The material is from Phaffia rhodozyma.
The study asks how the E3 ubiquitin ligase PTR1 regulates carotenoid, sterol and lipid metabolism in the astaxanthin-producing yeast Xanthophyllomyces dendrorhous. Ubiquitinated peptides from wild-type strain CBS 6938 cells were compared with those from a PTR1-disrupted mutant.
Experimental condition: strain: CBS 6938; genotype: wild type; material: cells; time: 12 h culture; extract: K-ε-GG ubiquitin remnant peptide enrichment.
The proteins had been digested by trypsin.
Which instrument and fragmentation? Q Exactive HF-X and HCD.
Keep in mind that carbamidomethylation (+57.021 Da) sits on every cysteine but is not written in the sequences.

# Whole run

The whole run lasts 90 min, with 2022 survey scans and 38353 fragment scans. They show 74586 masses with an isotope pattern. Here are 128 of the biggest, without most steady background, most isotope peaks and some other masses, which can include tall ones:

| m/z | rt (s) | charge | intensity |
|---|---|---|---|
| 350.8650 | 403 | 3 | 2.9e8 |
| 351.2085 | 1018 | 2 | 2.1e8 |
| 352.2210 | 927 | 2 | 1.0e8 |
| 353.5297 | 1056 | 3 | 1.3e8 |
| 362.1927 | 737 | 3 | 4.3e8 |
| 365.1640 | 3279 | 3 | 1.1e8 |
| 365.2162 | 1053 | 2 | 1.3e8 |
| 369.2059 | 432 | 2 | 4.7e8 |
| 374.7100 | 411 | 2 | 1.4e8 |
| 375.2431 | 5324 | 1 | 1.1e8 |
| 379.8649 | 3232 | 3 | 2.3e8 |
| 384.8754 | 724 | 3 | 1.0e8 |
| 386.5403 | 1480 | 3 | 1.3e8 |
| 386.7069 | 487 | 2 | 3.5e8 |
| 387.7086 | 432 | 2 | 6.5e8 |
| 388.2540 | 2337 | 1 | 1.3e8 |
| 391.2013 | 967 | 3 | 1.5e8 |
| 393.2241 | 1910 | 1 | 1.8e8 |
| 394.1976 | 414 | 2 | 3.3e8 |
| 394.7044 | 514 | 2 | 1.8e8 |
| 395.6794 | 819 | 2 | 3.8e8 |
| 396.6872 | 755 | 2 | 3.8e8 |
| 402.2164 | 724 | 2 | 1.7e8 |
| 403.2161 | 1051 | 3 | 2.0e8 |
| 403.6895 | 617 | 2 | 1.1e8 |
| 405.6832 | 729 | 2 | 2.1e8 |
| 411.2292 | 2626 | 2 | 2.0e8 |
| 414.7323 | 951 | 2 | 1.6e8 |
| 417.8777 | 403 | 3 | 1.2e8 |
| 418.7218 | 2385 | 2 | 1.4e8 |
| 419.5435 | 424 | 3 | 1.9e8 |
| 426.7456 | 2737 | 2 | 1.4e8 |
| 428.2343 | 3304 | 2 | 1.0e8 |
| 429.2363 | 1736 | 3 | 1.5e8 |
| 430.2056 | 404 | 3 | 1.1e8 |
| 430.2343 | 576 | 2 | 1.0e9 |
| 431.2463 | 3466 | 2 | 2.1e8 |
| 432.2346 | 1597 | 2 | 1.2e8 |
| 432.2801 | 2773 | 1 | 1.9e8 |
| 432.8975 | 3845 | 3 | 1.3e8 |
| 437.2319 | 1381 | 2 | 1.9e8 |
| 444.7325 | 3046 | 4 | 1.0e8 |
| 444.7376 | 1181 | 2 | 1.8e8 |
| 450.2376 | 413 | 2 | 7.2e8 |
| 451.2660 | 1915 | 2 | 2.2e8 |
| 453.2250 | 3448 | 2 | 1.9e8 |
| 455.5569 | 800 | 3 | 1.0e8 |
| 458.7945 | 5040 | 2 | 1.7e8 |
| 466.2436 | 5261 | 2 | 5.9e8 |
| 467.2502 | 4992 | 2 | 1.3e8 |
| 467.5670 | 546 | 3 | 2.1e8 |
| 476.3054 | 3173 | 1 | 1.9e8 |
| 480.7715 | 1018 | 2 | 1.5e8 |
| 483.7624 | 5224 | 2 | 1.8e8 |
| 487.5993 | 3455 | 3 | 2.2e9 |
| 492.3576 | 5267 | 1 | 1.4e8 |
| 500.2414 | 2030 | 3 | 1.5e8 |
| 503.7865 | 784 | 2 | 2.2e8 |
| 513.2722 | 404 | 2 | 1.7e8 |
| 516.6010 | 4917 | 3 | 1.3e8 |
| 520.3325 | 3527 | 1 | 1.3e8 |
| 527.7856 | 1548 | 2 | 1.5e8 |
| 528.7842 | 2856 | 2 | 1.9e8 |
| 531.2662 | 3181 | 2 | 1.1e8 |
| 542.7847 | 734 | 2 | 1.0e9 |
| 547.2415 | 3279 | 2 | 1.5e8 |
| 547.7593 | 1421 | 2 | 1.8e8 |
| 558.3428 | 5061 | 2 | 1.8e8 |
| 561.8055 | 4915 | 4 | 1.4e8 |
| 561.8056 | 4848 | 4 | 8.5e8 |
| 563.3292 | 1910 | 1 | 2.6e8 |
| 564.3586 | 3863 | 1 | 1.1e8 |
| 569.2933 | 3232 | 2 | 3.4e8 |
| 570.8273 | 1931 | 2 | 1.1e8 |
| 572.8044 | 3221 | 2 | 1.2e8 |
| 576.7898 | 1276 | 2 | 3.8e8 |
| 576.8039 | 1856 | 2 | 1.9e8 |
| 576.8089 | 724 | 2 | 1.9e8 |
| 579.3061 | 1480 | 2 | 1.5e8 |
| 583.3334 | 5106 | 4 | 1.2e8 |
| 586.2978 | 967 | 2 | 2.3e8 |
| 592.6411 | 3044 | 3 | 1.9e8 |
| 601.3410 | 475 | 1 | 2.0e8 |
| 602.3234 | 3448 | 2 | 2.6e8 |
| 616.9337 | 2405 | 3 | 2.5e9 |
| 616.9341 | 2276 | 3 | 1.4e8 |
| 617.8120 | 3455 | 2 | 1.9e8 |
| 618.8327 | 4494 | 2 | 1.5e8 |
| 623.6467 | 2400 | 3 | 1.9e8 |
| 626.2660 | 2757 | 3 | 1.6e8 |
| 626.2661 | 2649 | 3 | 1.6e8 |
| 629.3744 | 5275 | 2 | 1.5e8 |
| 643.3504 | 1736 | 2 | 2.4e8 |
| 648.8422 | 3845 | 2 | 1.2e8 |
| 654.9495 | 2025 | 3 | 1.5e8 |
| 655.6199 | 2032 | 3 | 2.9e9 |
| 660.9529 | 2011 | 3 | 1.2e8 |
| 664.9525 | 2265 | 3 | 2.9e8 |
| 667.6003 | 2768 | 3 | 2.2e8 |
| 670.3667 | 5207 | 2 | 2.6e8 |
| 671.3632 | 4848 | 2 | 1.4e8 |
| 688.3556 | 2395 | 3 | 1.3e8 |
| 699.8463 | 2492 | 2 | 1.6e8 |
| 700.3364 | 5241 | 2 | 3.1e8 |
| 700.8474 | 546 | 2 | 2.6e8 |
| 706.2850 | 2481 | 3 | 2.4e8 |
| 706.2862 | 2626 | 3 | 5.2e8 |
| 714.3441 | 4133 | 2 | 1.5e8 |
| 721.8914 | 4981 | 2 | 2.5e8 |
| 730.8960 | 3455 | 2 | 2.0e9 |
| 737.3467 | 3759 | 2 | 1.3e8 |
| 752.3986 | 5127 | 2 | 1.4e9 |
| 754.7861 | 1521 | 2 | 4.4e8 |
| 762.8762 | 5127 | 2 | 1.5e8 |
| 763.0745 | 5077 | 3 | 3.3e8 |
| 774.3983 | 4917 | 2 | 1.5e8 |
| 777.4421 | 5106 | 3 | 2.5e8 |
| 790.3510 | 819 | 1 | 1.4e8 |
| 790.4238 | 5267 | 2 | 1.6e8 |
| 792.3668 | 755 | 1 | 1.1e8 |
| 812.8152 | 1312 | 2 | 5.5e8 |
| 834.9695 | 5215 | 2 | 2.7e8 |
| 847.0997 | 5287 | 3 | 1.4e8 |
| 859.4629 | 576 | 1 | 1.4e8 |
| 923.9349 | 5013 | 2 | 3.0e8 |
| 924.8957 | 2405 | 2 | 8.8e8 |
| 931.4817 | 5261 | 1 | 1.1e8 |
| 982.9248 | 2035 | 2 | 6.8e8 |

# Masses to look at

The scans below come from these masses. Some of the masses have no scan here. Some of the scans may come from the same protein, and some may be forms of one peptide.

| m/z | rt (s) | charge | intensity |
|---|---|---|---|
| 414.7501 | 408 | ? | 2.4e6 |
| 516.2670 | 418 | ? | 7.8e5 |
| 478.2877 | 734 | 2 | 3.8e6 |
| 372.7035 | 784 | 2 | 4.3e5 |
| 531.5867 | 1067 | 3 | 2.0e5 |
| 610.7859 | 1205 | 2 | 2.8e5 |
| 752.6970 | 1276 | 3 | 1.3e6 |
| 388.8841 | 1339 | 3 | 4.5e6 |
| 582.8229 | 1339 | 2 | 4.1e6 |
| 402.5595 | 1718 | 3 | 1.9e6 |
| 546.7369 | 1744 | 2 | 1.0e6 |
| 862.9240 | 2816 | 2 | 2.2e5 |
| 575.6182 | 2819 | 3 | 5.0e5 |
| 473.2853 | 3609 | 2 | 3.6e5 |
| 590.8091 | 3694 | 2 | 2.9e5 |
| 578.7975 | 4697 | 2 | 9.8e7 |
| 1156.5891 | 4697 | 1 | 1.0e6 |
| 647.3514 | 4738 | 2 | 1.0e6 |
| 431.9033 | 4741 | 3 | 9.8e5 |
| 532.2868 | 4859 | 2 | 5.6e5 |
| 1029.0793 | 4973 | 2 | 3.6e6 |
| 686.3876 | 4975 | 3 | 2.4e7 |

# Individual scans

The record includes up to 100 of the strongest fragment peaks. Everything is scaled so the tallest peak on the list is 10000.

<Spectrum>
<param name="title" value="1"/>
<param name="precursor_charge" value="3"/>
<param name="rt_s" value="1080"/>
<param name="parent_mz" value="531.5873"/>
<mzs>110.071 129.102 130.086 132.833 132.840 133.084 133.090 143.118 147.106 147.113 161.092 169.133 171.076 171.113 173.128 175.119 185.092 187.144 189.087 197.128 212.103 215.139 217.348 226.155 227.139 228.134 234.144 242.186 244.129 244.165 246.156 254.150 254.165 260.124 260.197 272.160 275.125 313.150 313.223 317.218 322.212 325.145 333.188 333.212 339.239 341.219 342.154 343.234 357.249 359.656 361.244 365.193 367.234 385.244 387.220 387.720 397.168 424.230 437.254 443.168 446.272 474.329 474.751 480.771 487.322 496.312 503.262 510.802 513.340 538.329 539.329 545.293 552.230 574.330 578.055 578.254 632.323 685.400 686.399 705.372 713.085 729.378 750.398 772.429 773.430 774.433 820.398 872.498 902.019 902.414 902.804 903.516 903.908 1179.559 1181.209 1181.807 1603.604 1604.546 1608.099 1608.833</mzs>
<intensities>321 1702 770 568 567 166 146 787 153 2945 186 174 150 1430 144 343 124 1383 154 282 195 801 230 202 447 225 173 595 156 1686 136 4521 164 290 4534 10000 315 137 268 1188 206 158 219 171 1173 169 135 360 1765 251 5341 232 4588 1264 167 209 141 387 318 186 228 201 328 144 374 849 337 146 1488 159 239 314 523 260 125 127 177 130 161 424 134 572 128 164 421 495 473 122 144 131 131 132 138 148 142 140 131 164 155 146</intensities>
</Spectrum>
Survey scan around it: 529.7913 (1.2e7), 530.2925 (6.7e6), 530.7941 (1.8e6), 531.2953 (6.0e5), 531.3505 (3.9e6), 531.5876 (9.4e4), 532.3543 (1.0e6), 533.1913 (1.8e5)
Marked peaks:
110.071,Imm-H
129.102,y(1)-H2O
130.086,y(1)-NH3
147.113,y(1)
234.144,y(2)
275.125,b(2)
325.145,b(5) 2+
333.212,y(3)
365.193,y(7) 2+
545.293,y(5)
552.230,b(4)
632.323,y(6)
729.378,y(7)
Rank 1: HHYNPNTPSPDVSK (good)
From: GTP-binding ADP-ribosylation factor-like protein yARL3 (A0A0F7SJ86, Phaffia rhodozyma)

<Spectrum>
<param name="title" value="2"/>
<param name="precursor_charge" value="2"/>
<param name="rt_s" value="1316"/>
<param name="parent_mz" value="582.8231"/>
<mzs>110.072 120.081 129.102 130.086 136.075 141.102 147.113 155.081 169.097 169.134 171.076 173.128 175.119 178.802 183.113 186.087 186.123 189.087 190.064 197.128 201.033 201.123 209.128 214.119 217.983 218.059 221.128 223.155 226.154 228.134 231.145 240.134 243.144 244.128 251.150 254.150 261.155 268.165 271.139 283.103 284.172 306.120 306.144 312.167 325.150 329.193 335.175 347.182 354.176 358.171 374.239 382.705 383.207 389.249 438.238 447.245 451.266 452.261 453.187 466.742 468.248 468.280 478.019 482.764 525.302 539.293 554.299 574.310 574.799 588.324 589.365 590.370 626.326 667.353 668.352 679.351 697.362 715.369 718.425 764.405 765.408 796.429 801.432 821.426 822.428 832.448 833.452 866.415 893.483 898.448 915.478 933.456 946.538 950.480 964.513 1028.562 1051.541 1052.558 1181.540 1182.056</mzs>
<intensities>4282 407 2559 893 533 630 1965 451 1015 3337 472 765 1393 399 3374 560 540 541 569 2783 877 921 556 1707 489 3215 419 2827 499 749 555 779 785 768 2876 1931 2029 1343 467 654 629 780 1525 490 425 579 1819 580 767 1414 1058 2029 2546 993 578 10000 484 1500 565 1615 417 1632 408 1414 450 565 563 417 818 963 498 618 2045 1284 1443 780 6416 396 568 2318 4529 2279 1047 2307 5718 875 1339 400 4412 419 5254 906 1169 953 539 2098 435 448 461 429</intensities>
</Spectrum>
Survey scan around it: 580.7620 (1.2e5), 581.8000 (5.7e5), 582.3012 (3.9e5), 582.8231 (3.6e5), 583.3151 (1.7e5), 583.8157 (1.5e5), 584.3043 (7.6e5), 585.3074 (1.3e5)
Marked peaks:
110.072,Imm-H
129.102,y(1)-H2O
130.086,y(1)-NH3
147.113,y(1)
173.128,a(2)
183.113,b(2)-H2O
201.123,b(2)
254.150,b(3)-H2O
268.165,internal APV
284.172,y(2)
438.238,y(9)-H2O 2+
447.245,y(9) 2+
452.261,y(4)
468.280,b(5)
482.764,y(10) 2+
539.293,y(5)
574.310,precursor-NH3 2+
626.326,y(6)
679.351,y(7)-H2O
697.362,y(7)
796.429,y(8)
893.483,y(9)
964.513,y(10)
Rank 1: LSAPVASSPAHK (firm)
From: Voltage-dependent ion-selective channel (A0A0F7SW09, Phaffia rhodozyma)

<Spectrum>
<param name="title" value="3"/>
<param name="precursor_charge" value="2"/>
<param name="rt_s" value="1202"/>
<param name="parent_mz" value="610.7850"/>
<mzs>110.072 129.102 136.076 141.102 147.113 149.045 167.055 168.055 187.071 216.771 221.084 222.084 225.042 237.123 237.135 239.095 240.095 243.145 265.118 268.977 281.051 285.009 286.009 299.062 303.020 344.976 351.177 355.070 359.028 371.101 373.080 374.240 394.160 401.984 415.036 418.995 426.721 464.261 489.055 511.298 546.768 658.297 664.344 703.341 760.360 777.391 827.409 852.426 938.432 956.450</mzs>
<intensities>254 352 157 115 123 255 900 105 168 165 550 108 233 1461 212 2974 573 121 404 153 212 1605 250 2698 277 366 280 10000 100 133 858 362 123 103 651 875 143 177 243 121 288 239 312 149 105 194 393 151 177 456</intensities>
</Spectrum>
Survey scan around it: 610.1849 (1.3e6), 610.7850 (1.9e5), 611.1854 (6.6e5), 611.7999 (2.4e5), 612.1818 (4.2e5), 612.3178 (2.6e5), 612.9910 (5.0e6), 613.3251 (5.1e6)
Marked peaks:
129.102,y(1)-H2O
136.076,Imm-Y
147.113,y(1)
237.123,a(2)
265.118,b(2)
394.160,b(3)
664.344,y(6)
827.409,y(7)
938.432,y(8)-H2O
956.450,y(8)
Rank 1: TYEYGSMNKK (fair)
From: WH2 domain-containing protein (A0A0F7SR24, Phaffia rhodozyma), if the peptide is right

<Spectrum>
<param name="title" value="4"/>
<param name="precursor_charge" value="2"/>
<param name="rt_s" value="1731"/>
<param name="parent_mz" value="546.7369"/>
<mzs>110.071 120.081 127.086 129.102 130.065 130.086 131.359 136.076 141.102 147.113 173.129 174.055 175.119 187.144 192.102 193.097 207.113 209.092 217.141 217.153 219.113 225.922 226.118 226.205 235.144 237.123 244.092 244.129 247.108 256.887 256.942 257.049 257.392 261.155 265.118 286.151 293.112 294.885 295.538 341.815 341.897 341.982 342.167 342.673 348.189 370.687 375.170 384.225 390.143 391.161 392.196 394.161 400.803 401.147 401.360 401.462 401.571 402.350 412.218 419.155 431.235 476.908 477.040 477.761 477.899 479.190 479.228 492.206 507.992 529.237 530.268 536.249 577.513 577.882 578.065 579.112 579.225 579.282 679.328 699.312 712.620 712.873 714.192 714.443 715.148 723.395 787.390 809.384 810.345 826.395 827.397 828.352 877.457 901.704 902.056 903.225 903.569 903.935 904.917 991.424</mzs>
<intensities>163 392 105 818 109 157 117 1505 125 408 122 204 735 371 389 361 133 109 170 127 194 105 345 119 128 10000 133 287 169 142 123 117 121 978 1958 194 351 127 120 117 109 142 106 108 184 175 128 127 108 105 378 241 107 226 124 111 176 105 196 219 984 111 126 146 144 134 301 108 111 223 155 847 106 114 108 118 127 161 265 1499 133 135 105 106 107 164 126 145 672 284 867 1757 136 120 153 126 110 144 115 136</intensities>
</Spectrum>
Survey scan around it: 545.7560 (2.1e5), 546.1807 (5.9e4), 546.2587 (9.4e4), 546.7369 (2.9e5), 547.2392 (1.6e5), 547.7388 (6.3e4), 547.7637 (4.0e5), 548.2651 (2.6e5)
Marked peaks:
129.102,y(1)-H2O
130.086,y(1)-NH3
136.076,Imm-Y
147.113,y(1)
237.123,a(2)
244.129,y(2)-NH3
247.108,b(2)-H2O
261.155,y(2)
265.118,b(2)
293.112,internal YE
375.170,y(3)-NH3
390.143,internal GSMN
392.196,y(3)
394.161,b(3)
479.228,y(4)
536.249,y(5)
699.312,y(6)
810.345,y(7)-H2O
828.352,y(7)
991.424,y(8)
Rank 1: TYEYGSMNK (firm)
From: WH2 domain-containing protein (A0A0F7SR24, Phaffia rhodozyma)

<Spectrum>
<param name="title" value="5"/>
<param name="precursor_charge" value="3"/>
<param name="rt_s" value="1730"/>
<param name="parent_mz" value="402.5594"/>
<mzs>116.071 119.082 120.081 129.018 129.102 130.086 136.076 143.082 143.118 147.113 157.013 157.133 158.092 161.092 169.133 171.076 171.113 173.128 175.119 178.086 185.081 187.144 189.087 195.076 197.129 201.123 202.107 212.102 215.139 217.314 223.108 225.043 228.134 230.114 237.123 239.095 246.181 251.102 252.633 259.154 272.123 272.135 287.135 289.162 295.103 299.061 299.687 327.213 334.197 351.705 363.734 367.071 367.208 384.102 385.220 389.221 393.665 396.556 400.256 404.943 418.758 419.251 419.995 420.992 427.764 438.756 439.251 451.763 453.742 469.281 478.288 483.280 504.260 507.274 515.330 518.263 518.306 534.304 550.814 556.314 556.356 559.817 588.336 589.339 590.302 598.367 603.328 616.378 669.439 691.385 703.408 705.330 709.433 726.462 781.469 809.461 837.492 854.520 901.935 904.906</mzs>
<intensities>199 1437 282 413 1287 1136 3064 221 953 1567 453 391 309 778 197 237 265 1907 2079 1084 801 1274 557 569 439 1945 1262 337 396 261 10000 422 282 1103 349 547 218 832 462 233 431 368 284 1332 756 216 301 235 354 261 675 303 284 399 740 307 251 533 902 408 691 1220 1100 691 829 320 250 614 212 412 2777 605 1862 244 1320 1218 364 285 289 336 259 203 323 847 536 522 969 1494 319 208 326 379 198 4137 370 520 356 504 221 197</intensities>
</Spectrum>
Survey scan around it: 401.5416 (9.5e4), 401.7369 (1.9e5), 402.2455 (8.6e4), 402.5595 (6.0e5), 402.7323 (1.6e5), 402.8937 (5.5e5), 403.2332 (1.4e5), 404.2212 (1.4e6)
Marked peaks:
129.102,y(1)-H2O
130.086,y(1)-NH3
136.076,Imm-Y
147.113,y(1)
223.108,a(2)
246.181,y(2)
251.102,b(2)
287.135,internal TQG
327.213,internal GLR
363.734,y(7) 2+
396.556,precursor-H2O 3+
400.256,y(4)
419.251,y(8)-NH3 2+
427.764,y(8) 2+
469.281,y(9)-H2O 2+
478.288,y(9) 2+
550.814,y(10)-H2O 2+
556.356,y(5)
559.817,y(10) 2+
669.439,y(6)
709.433,y(7)-NH3
726.462,y(7)
837.492,y(8)-NH3
854.520,y(8)
Rank 1: SYTQGLRPGVK (firm)
From: Voltage-dependent ion-selective channel (A0A0F7SW09, Phaffia rhodozyma)

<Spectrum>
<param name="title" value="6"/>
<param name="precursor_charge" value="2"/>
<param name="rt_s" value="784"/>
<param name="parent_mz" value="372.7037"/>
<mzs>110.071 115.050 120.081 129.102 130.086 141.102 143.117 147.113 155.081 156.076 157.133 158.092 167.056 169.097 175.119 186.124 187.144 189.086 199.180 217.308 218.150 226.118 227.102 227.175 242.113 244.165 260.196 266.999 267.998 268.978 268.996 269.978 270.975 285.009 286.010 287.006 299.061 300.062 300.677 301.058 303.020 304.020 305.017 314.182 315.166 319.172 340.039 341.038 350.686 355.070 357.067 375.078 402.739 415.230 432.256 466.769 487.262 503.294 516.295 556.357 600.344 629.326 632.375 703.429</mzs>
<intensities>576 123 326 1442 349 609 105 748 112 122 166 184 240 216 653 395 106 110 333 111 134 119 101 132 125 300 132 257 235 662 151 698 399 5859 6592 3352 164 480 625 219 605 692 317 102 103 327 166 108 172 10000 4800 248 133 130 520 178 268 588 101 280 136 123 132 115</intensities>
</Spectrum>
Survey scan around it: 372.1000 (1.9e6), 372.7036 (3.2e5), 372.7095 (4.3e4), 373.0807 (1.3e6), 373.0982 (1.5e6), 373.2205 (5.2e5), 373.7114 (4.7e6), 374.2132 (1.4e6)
Marked peaks:
158.092,y(1)-NH3
175.119,y(1)
242.113,b(3)
300.677,y(6) 2+
319.172,y(3)
415.230,y(4)-NH3
432.256,y(4)
503.294,y(5)
600.344,y(6)
Rank 1: SGPALSGR (good)
From: WH2 domain-containing protein (A0A0F7SR24, Phaffia rhodozyma)

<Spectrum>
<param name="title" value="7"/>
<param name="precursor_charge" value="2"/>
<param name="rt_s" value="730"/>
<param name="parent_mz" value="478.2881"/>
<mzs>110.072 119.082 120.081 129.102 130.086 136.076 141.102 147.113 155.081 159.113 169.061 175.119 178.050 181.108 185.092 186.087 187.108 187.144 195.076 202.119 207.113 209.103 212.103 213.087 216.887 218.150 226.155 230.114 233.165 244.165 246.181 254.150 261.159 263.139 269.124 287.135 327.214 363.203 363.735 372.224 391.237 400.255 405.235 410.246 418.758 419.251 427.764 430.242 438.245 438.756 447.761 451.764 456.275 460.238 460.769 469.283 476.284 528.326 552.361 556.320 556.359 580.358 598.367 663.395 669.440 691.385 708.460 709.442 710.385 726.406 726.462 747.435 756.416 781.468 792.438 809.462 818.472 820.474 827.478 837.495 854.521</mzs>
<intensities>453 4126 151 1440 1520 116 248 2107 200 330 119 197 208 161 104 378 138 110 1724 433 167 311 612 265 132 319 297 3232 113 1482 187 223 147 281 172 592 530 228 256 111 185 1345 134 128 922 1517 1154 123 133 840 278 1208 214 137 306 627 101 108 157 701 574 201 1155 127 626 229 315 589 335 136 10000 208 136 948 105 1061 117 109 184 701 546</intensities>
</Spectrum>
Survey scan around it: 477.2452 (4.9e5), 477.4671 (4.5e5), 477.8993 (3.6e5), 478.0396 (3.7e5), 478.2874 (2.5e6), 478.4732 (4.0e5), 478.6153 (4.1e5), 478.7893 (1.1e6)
Compared with scan 5, this peptide measures about 250.09 Da lighter. The peaks in common include scan 5's y(2), y(4), y(5), y(6), y(7), y(7) 2+, y(8) and y(8) 2+.
Marked peaks:
129.102,y(1)-H2O
130.086,y(1)-NH3
147.113,y(1)
155.081,internal PG
186.087,internal QG
202.119,a(2)
212.103,b(2)-H2O
213.087,b(2)-NH3
230.114,b(2)
246.181,y(2)
254.150,internal PGV
269.124,b(3)-H2O
287.135,b(3)
327.214,internal GLR
363.735,y(7) 2+
400.255,y(4)
405.235,b(8) 2+
419.251,y(8)-NH3 2+
427.764,y(8) 2+
469.283,precursor-H2O 2+
528.326,a(5)
556.320,b(5)
556.359,y(5)
669.440,y(6)
709.442,y(7)-NH3
726.462,y(7)
781.468,a(8)
792.438,b(8)-NH3
809.462,b(8)
837.495,y(8)-NH3
854.521,y(8)
Rank 1: TQGLRPGVK (firm)
From: Voltage-dependent ion-selective channel (A0A0F7SW09, Phaffia rhodozyma)

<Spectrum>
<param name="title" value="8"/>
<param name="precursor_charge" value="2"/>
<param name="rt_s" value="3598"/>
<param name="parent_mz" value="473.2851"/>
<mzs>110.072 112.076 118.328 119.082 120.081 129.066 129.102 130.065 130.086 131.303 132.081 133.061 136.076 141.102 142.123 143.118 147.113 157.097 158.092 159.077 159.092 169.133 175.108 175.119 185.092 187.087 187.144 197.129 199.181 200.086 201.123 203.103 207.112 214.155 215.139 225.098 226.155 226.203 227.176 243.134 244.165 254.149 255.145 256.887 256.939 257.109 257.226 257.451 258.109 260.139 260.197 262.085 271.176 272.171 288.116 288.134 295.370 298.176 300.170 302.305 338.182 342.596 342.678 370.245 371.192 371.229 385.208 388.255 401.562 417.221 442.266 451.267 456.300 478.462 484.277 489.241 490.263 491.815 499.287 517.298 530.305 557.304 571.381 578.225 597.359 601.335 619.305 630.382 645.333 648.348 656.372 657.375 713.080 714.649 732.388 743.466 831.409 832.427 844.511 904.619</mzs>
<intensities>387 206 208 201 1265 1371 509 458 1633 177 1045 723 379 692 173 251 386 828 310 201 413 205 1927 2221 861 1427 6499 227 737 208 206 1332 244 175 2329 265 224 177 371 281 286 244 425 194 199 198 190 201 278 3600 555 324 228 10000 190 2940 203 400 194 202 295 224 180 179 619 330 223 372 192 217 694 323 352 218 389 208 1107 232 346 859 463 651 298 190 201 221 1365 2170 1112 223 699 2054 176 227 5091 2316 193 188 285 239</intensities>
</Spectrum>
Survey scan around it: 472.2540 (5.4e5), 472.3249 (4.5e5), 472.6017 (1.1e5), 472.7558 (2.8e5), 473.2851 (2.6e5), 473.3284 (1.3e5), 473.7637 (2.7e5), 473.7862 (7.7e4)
Marked peaks:
129.102,y(1)-H2O
130.086,y(1)-NH3
147.113,y(1)
175.108,a(2)
185.092,b(2)-H2O
203.103,b(2)
260.197,y(2)
298.176,b(3)-H2O
370.245,y(3)-H2O
371.229,y(3)-NH3
388.255,y(3)
499.287,y(4)-H2O
517.298,y(4)
630.382,y(5)
743.466,y(6)
844.511,y(7)
Rank 1: TTLLEQIK (firm)
From: GTP-binding ADP-ribosylation factor-like protein yARL3 (A0A0F7SJ86, Phaffia rhodozyma)

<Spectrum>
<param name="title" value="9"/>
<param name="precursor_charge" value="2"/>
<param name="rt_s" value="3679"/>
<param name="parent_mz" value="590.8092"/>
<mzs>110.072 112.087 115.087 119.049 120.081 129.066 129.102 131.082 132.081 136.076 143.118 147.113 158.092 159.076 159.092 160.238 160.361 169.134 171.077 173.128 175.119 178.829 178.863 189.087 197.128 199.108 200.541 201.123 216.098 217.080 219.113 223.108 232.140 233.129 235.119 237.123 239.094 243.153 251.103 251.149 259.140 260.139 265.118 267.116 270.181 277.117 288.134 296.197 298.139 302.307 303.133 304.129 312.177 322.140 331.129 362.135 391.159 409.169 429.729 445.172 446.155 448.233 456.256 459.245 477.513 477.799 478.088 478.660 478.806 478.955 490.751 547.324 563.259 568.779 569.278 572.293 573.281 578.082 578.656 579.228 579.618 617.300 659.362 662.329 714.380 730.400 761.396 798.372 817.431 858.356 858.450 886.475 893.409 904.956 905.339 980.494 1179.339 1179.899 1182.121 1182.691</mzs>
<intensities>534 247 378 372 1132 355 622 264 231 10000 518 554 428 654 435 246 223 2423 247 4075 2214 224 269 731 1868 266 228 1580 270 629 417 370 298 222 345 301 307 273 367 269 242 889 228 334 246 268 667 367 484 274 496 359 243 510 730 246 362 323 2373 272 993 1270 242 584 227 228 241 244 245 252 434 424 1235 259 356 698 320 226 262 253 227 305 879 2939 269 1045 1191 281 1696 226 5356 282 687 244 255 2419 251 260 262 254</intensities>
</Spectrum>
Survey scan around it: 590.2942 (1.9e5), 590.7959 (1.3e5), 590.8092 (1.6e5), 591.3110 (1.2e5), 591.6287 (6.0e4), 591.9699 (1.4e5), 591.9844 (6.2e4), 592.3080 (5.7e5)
Marked peaks:
110.072,Imm-H
112.087,Imm-R-NH3
120.081,Imm-F
136.076,Imm-Y
158.092,y(1)-NH3
173.128,a(2)
175.119,y(1)
201.123,b(2)
304.129,internal YSA-H2O
312.177,y(2)
322.140,internal YSA
409.169,internal YSAS
459.245,y(3)
490.751,y(8) 2+
659.362,y(5)
730.400,y(6)
817.431,y(7)
980.494,y(8)
Rank 1: SIYSASIFHR (firm)
From: Voltage-dependent ion-selective channel (A0A0F7SW09, Phaffia rhodozyma)

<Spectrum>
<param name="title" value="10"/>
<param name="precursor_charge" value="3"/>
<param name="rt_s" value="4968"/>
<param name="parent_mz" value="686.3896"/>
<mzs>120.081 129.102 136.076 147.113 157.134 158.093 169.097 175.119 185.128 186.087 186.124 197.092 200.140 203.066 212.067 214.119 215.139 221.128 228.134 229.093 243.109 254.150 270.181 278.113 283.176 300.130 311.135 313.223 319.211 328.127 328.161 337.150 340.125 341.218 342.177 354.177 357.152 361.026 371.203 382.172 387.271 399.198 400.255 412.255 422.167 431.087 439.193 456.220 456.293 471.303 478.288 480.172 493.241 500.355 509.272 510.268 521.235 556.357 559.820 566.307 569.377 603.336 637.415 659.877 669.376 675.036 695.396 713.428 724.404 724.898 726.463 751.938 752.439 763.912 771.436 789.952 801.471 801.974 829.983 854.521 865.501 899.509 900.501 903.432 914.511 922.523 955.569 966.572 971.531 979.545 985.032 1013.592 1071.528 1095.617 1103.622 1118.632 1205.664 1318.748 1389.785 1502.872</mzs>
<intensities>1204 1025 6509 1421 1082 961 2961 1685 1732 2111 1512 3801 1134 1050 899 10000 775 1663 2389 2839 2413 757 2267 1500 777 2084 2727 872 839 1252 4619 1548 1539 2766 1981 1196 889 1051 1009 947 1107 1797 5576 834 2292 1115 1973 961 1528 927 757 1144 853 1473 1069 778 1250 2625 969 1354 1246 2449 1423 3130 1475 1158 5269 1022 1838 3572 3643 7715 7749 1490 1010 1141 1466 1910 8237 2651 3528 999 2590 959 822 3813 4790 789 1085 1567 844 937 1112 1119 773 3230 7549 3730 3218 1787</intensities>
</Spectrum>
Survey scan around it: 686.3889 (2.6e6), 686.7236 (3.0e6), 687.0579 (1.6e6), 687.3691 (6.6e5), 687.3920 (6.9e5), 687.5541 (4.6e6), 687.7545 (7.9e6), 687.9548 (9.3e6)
Relative to scan 5, the neutral mass is about 851.49 Da heavier. Shared peaks include that scan's y(1), y(4), y(5), y(7), y(8), y(9) 2+ and y(10) 2+.
Marked peaks:
129.102,y(1)-H2O
136.076,Imm-Y
147.113,y(1)
157.134,internal LA-CO
158.093,internal NA-CO
185.128,internal LA
186.087,internal NA
186.124,a(2)
197.092,b(2)-NH3
214.119,b(2)
229.093,internal NN
243.109,internal NAG
254.150,internal PGV
270.181,internal GVL
300.130,internal NNA
311.135,b(3)-NH3
328.161,b(3)
341.218,internal AGVL
342.177,internal NAGV
357.152,internal NNAG
371.203,a(4)
382.172,b(4)-NH3
399.198,b(4)
400.255,y(4)
439.193,b(5)-NH3
456.220,b(5)
478.288,y(9) 2+
556.357,y(5)
559.820,y(10) 2+
603.336,y(11) 2+
659.877,y(12) 2+
695.396,y(13) 2+
726.463,y(7)
751.938,y(14) 2+
752.439,y(14) 2+ 13C
801.471,y(15) 2+
801.974,y(15) 2+ 13C
829.983,y(16) 2+
854.521,y(8)
865.501,y(17) 2+
922.523,y(18) 2+
955.569,y(9)
979.545,y(19) 2+
1118.632,y(10)
1205.664,y(11)
1318.748,y(12)
1389.785,y(13)
1502.872,y(14)
Rank 1: VNNAGVLALSYTQGLRPGVK (firm)
From: Voltage-dependent ion-selective channel (A0A0F7SW09, Phaffia rhodozyma)
Likely also present: GIGMLWIEPAKR (2+, m/z 685.88): y(1) 175.119, b(3) 228.134, y(4) 471.303, y(6) 713.428, y(7) 899.509

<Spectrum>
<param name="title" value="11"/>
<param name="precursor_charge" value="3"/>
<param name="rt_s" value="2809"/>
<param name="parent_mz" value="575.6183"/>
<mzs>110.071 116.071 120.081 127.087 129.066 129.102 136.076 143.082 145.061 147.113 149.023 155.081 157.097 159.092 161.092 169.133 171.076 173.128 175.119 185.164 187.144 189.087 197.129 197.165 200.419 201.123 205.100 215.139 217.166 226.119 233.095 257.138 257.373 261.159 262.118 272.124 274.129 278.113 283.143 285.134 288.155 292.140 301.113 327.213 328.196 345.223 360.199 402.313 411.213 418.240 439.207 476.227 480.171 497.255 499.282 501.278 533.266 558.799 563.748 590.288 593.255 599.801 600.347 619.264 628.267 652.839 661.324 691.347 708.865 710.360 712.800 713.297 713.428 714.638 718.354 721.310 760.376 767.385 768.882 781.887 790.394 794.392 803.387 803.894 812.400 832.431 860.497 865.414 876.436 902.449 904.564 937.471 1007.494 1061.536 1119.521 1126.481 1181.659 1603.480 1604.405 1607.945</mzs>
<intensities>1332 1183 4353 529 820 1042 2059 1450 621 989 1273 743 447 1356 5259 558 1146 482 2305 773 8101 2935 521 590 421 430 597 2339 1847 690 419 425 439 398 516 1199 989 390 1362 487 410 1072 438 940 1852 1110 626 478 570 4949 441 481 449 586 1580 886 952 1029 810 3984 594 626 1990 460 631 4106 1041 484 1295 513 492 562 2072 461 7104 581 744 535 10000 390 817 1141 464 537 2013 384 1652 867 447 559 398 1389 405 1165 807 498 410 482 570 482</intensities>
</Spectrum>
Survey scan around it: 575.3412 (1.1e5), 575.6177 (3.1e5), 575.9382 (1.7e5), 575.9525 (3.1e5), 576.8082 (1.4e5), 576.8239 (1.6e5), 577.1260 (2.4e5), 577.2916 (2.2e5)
Marked peaks:
120.081,Imm-F
129.066,internal GA
145.061,internal GS
161.092,a(2)
169.133,internal PV-CO
171.076,b(2)-H2O
175.119,y(1)
189.087,b(2)
197.129,internal PV
205.100,internal TM-CO
233.095,internal TM
272.124,b(3)-H2O
301.113,internal GAGD
418.240,y(4)
476.227,internal TMSR
533.266,y(5)
590.288,y(6)
652.839,y(13) 2+
661.324,y(7)
718.354,y(8)
760.376,y(15)-NH3 2+
768.882,y(15) 2+
803.387,y(16)-H2O 2+
803.894,y(16)-H2O 2+ 13C
812.400,y(16) 2+
865.414,y(9)
1007.494,b(9)
1061.536,y(11)
Rank 1: TSTMSRPVFGAGDGSVR (firm)
From: Voltage-dependent ion-selective channel (A0A0F7SW09, Phaffia rhodozyma)

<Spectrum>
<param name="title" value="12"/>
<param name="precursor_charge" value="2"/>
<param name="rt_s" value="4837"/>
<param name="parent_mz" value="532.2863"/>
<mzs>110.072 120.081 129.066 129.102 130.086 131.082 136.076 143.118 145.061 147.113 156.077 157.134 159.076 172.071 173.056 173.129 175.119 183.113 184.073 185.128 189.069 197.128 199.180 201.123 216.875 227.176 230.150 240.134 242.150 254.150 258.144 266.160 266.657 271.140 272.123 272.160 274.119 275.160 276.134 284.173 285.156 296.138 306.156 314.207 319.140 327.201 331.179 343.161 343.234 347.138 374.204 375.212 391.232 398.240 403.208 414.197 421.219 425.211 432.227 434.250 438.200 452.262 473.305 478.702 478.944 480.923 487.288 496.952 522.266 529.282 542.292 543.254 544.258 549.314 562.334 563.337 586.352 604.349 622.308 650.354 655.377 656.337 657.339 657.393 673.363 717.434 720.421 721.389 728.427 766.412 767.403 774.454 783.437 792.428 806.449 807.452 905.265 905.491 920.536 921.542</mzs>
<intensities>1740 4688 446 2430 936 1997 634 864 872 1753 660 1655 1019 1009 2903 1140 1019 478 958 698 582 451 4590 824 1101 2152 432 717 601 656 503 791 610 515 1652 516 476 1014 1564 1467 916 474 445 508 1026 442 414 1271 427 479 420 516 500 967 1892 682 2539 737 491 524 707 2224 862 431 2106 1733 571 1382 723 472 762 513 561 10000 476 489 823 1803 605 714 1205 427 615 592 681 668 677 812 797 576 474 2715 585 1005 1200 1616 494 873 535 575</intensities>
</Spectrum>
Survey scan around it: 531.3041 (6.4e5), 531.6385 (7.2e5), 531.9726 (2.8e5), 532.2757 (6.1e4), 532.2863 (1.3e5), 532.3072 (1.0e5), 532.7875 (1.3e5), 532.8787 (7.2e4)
Marked peaks:
129.102,y(1)-H2O
130.086,y(1)-NH3
131.082,a(2)
147.113,y(1)
159.076,b(2)
347.138,b(4)
473.305,y(5)
604.349,y(6)
717.434,y(7)
774.454,y(8)
905.491,y(9)
Rank 1: SAMGIMGGLVK (good)
From: Iron hydrogenase (A0A0F7SJG7, Phaffia rhodozyma)
Likely also present: LLGNFQLSGIPPAHK (3+, m/z 531.30): b(2) 227.176, y(2) 284.173, b(4) 398.240, y(4) 452.262, y(5) 549.314, b(6) 673.363, y(8) 806.449

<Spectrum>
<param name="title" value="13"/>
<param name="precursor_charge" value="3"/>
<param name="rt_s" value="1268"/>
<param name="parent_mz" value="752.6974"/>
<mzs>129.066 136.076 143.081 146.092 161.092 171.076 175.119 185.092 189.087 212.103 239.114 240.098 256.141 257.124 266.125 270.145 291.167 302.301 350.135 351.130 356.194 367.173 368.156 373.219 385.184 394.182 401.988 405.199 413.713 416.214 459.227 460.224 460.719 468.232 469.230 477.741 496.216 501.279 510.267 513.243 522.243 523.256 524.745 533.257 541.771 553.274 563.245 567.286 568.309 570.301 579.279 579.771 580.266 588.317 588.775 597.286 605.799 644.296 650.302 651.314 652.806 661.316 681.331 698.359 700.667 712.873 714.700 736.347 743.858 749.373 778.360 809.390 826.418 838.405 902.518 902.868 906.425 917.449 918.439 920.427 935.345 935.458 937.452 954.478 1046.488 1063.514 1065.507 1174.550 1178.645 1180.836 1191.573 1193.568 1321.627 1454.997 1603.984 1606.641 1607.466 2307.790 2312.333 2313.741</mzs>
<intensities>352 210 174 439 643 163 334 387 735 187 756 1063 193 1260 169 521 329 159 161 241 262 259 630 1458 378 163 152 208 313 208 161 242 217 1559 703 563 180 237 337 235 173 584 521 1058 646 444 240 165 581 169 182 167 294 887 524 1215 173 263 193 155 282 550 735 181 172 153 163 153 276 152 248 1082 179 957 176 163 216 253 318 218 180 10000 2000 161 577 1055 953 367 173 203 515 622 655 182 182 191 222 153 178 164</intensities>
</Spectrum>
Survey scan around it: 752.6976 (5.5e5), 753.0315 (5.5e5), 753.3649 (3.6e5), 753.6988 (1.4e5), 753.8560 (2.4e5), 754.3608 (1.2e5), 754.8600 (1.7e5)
Marked peaks:
136.076,Imm-Y
161.092,a(2)
171.076,b(2)-H2O
175.119,y(1)
185.092,internal PS
189.087,b(2)
257.124,internal QQ
266.125,internal QH
270.145,b(3)-H2O
356.194,y(3)-NH3
373.219,y(3)
385.184,internal QQQ
394.182,internal QHQ
405.199,b(7) 2+
416.214,b(4)
459.227,y(8)-H2O 2+
460.224,b(8)-H2O 2+
460.719,b(8)-NH3 2+
468.232,y(8) 2+
469.230,b(8) 2+
501.279,y(4)
513.243,internal QQQQ
522.243,internal QHQQ
523.256,y(9)-H2O 2+
524.745,b(9)-NH3 2+
533.257,b(9) 2+
553.274,b(5)
563.245,internal PSYSQ
570.301,y(5)-H2O
588.775,b(10)-NH3 2+
597.286,b(10) 2+
651.314,y(11)-H2O 2+
652.806,b(11)-NH3 2+
661.316,b(11) 2+
681.331,b(6)
809.390,b(7)
838.405,y(7)
917.449,y(8)-H2O
918.439,y(8)-NH3
920.427,b(8)-NH3
935.458,y(8)
937.452,b(8)
1046.488,y(9)-NH3
1063.514,y(9)
1065.507,b(9)
1174.550,y(10)-NH3
1191.573,y(10)
1193.568,b(10)
1321.627,b(11)
Rank 1: TSVQHQQQQQQPSYSQPTR (firm)
From: Voltage-dependent ion-selective channel (A0A0F7SW09, Phaffia rhodozyma)

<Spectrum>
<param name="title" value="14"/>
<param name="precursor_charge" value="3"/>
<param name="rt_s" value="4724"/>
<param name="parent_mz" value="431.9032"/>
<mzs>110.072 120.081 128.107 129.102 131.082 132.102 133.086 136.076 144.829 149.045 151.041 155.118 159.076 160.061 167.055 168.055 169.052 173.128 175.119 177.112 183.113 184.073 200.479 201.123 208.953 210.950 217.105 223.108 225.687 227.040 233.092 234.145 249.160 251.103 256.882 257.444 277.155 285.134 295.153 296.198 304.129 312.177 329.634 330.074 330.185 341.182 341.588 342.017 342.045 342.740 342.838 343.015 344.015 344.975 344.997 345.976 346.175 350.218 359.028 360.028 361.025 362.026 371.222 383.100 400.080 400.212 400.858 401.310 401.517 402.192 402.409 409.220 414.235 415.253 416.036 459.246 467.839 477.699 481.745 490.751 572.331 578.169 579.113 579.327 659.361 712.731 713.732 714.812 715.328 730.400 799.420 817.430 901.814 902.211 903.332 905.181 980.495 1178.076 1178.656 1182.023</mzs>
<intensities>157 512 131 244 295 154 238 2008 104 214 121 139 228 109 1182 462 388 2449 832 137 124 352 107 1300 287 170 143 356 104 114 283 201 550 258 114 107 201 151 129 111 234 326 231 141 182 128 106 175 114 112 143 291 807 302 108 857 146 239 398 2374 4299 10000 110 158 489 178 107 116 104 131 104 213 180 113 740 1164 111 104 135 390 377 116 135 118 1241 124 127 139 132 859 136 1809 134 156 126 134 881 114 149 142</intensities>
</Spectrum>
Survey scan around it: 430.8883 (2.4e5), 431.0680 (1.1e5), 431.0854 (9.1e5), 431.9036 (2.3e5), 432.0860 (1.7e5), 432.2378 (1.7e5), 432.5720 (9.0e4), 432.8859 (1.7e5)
Relative to scan 9, this peptide measures about 113.08 Da heavier. Recurring here: that scan's y(1), y(2), y(3), y(5), y(6), y(7), y(8) and y(8) 2+.
Marked peaks:
110.072,Imm-H
120.081,Imm-F
136.076,Imm-Y
173.128,a(2)
175.119,y(1)
183.113,b(2)-H2O
201.123,b(2)
295.153,y(2)-NH3
296.198,b(3)-H2O
312.177,y(2)
330.185,y(5) 2+
400.212,y(7)-H2O 2+
409.220,y(7) 2+
459.246,y(3)
481.745,y(8)-H2O 2+
490.751,y(8) 2+
572.331,y(4)
659.361,y(5)
730.400,y(6)
799.420,y(7)-H2O
817.430,y(7)
980.495,y(8)
Rank 1: LSIYSASIFHR (firm)
From: Voltage-dependent ion-selective channel (A0A0F7SW09, Phaffia rhodozyma)

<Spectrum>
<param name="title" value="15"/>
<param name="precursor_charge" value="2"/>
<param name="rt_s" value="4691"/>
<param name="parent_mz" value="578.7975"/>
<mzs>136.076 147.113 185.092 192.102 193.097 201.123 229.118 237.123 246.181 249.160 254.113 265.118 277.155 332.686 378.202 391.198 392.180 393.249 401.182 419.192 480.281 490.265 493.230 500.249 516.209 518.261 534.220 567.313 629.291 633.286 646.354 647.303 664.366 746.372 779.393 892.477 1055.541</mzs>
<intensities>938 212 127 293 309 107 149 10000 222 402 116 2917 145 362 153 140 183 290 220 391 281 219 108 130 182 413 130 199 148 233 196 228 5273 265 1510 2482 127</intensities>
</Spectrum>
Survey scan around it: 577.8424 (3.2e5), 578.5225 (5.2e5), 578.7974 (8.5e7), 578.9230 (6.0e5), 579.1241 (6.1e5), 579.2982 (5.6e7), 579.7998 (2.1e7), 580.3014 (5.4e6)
Marked peaks:
136.076,Imm-Y
147.113,y(1)
185.092,internal PS
201.123,internal LD-CO
229.118,internal LD
237.123,a(2)
246.181,y(2)
249.160,internal YL-CO
265.118,b(2)
277.155,internal YL
332.686,y(6) 2+
378.202,b(3)
392.180,internal YLD
393.249,y(3)
419.192,internal PSSF
480.281,y(4)
493.230,b(4)
518.261,internal PSSFV
567.313,y(5)
646.354,y(6)-H2O
664.366,y(6)
779.393,y(7)
892.477,y(8)
1055.541,y(9)
Rank 1: TYLDPSSFVK (firm)
From: Voltage-dependent ion-selective channel (A0A0F7SW09, Phaffia rhodozyma)

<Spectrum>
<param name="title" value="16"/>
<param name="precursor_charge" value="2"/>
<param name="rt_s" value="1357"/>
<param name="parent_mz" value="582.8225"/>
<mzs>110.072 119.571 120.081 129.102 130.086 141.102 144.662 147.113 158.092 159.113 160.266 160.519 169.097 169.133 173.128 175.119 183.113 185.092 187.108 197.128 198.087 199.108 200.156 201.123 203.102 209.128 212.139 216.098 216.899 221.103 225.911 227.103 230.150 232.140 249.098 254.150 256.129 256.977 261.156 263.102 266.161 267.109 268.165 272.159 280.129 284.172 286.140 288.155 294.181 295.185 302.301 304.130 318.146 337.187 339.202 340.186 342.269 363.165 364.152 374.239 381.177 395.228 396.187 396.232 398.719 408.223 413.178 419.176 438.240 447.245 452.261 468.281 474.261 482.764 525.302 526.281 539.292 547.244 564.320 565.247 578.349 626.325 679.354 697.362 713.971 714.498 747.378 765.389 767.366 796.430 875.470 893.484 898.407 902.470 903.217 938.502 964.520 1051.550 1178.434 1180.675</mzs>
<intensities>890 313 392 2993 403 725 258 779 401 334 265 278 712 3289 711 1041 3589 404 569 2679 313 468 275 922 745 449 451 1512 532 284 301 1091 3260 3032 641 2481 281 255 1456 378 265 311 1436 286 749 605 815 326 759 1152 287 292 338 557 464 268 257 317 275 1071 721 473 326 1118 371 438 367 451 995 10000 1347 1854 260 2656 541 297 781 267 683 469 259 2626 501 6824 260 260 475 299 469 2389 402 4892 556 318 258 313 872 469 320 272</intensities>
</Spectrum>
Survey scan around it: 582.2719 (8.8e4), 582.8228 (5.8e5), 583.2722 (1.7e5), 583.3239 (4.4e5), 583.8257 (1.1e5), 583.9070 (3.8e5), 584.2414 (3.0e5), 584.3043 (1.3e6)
Same precursor as scan 2. Recurring here: that scan's y(5), y(6), y(7), y(8), y(9), y(9) 2+, y(10) and y(10) 2+.
Marked peaks:
110.072,Imm-H
129.102,y(1)-H2O
130.086,y(1)-NH3
141.102,internal AP-CO
147.113,y(1)
169.097,internal AP
169.133,internal PV-CO
173.128,a(2)
183.113,b(2)-H2O
185.092,internal SP
197.128,internal PV
201.123,b(2)
254.150,b(3)-H2O
256.129,internal SAP
266.161,y(2)-H2O
268.165,internal APV
272.159,b(3)
284.172,y(2)
339.202,internal APVA
398.719,y(8) 2+
438.240,y(9)-H2O 2+
447.245,y(9) 2+
452.261,y(4)
468.281,b(5)
482.764,y(10) 2+
526.281,y(11) 2+
539.292,y(5)
626.325,y(6)
679.354,y(7)-H2O
697.362,y(7)
796.430,y(8)
875.470,y(9)-H2O
893.484,y(9)
964.520,y(10)
1051.550,y(11)
Rank 1: LSAPVASSPAHK (firm)
From: Voltage-dependent ion-selective channel (A0A0F7SW09, Phaffia rhodozyma)

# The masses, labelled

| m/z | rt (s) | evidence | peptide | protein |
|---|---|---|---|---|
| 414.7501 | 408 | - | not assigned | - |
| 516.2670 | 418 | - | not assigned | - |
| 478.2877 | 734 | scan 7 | TQGLRPGVK | Voltage-dependent ion-selective channel (A0A0F7SW09) |
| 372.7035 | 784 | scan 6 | SGPALSGR | WH2 domain-containing protein (A0A0F7SR24) |
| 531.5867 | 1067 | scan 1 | HHYNPNTPSPDVSK | GTP-binding ADP-ribosylation factor-like protein yARL3 (A0A0F7SJ86) |
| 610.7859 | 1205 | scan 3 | TYEYGSMNKK (uncertain) | WH2 domain-containing protein (A0A0F7SR24), if the peptide is right |
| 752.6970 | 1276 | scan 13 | TSVQHQQQQQQPSYSQPTR | Voltage-dependent ion-selective channel (A0A0F7SW09) |
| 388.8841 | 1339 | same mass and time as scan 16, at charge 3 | LSAPVASSPAHK | Voltage-dependent ion-selective channel (A0A0F7SW09) |
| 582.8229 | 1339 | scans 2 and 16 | LSAPVASSPAHK | Voltage-dependent ion-selective channel (A0A0F7SW09) |
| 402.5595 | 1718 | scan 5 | SYTQGLRPGVK | Voltage-dependent ion-selective channel (A0A0F7SW09) |
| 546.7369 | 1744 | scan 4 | TYEYGSMNK | WH2 domain-containing protein (A0A0F7SR24) |
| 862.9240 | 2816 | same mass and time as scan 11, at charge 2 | TSTMSRPVFGAGDGSVR | Voltage-dependent ion-selective channel (A0A0F7SW09) |
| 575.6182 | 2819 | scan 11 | TSTMSRPVFGAGDGSVR | Voltage-dependent ion-selective channel (A0A0F7SW09) |
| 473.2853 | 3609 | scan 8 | TTLLEQIK | GTP-binding ADP-ribosylation factor-like protein yARL3 (A0A0F7SJ86) |
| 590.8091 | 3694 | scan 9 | SIYSASIFHR | Voltage-dependent ion-selective channel (A0A0F7SW09) |
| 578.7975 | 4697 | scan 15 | TYLDPSSFVK | Voltage-dependent ion-selective channel (A0A0F7SW09) |
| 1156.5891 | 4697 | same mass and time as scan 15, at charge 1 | TYLDPSSFVK | Voltage-dependent ion-selective channel (A0A0F7SW09) |
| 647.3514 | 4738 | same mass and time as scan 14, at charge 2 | LSIYSASIFHR | Voltage-dependent ion-selective channel (A0A0F7SW09) |
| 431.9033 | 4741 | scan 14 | LSIYSASIFHR | Voltage-dependent ion-selective channel (A0A0F7SW09) |
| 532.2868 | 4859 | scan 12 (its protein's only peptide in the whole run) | SAMGIMGGLVK | Iron hydrogenase (A0A0F7SJG7) (rests on one peptide) |
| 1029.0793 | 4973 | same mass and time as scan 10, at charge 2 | VNNAGVLALSYTQGLRPGVK | Voltage-dependent ion-selective channel (A0A0F7SW09) |
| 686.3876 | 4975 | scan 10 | VNNAGVLALSYTQGLRPGVK | Voltage-dependent ion-selective channel (A0A0F7SW09) |

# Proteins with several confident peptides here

- Scans 1 and 8: 2 peptides of GTP-binding ADP-ribosylation factor-like protein yARL3 (A0A0F7SJ86, Phaffia rhodozyma). These scans cover residues 31-52 of its 234 residues.
- Scans 2, 5, 7, 9, 10, 11, 13, 14, 15 and 16: 9 peptides of Voltage-dependent ion-selective channel (A0A0F7SW09, Phaffia rhodozyma). These scans cover residues 189-199, 227-236, 239-258, 270-281, 746-762 and 897-915 of its 1167 residues.
- Scans 4 and 6: 2 peptides of WH2 domain-containing protein (A0A0F7SR24, Phaffia rhodozyma). These scans cover residues 22-29 and 746-754 of its 767 residues. Scan 3 may belong here too.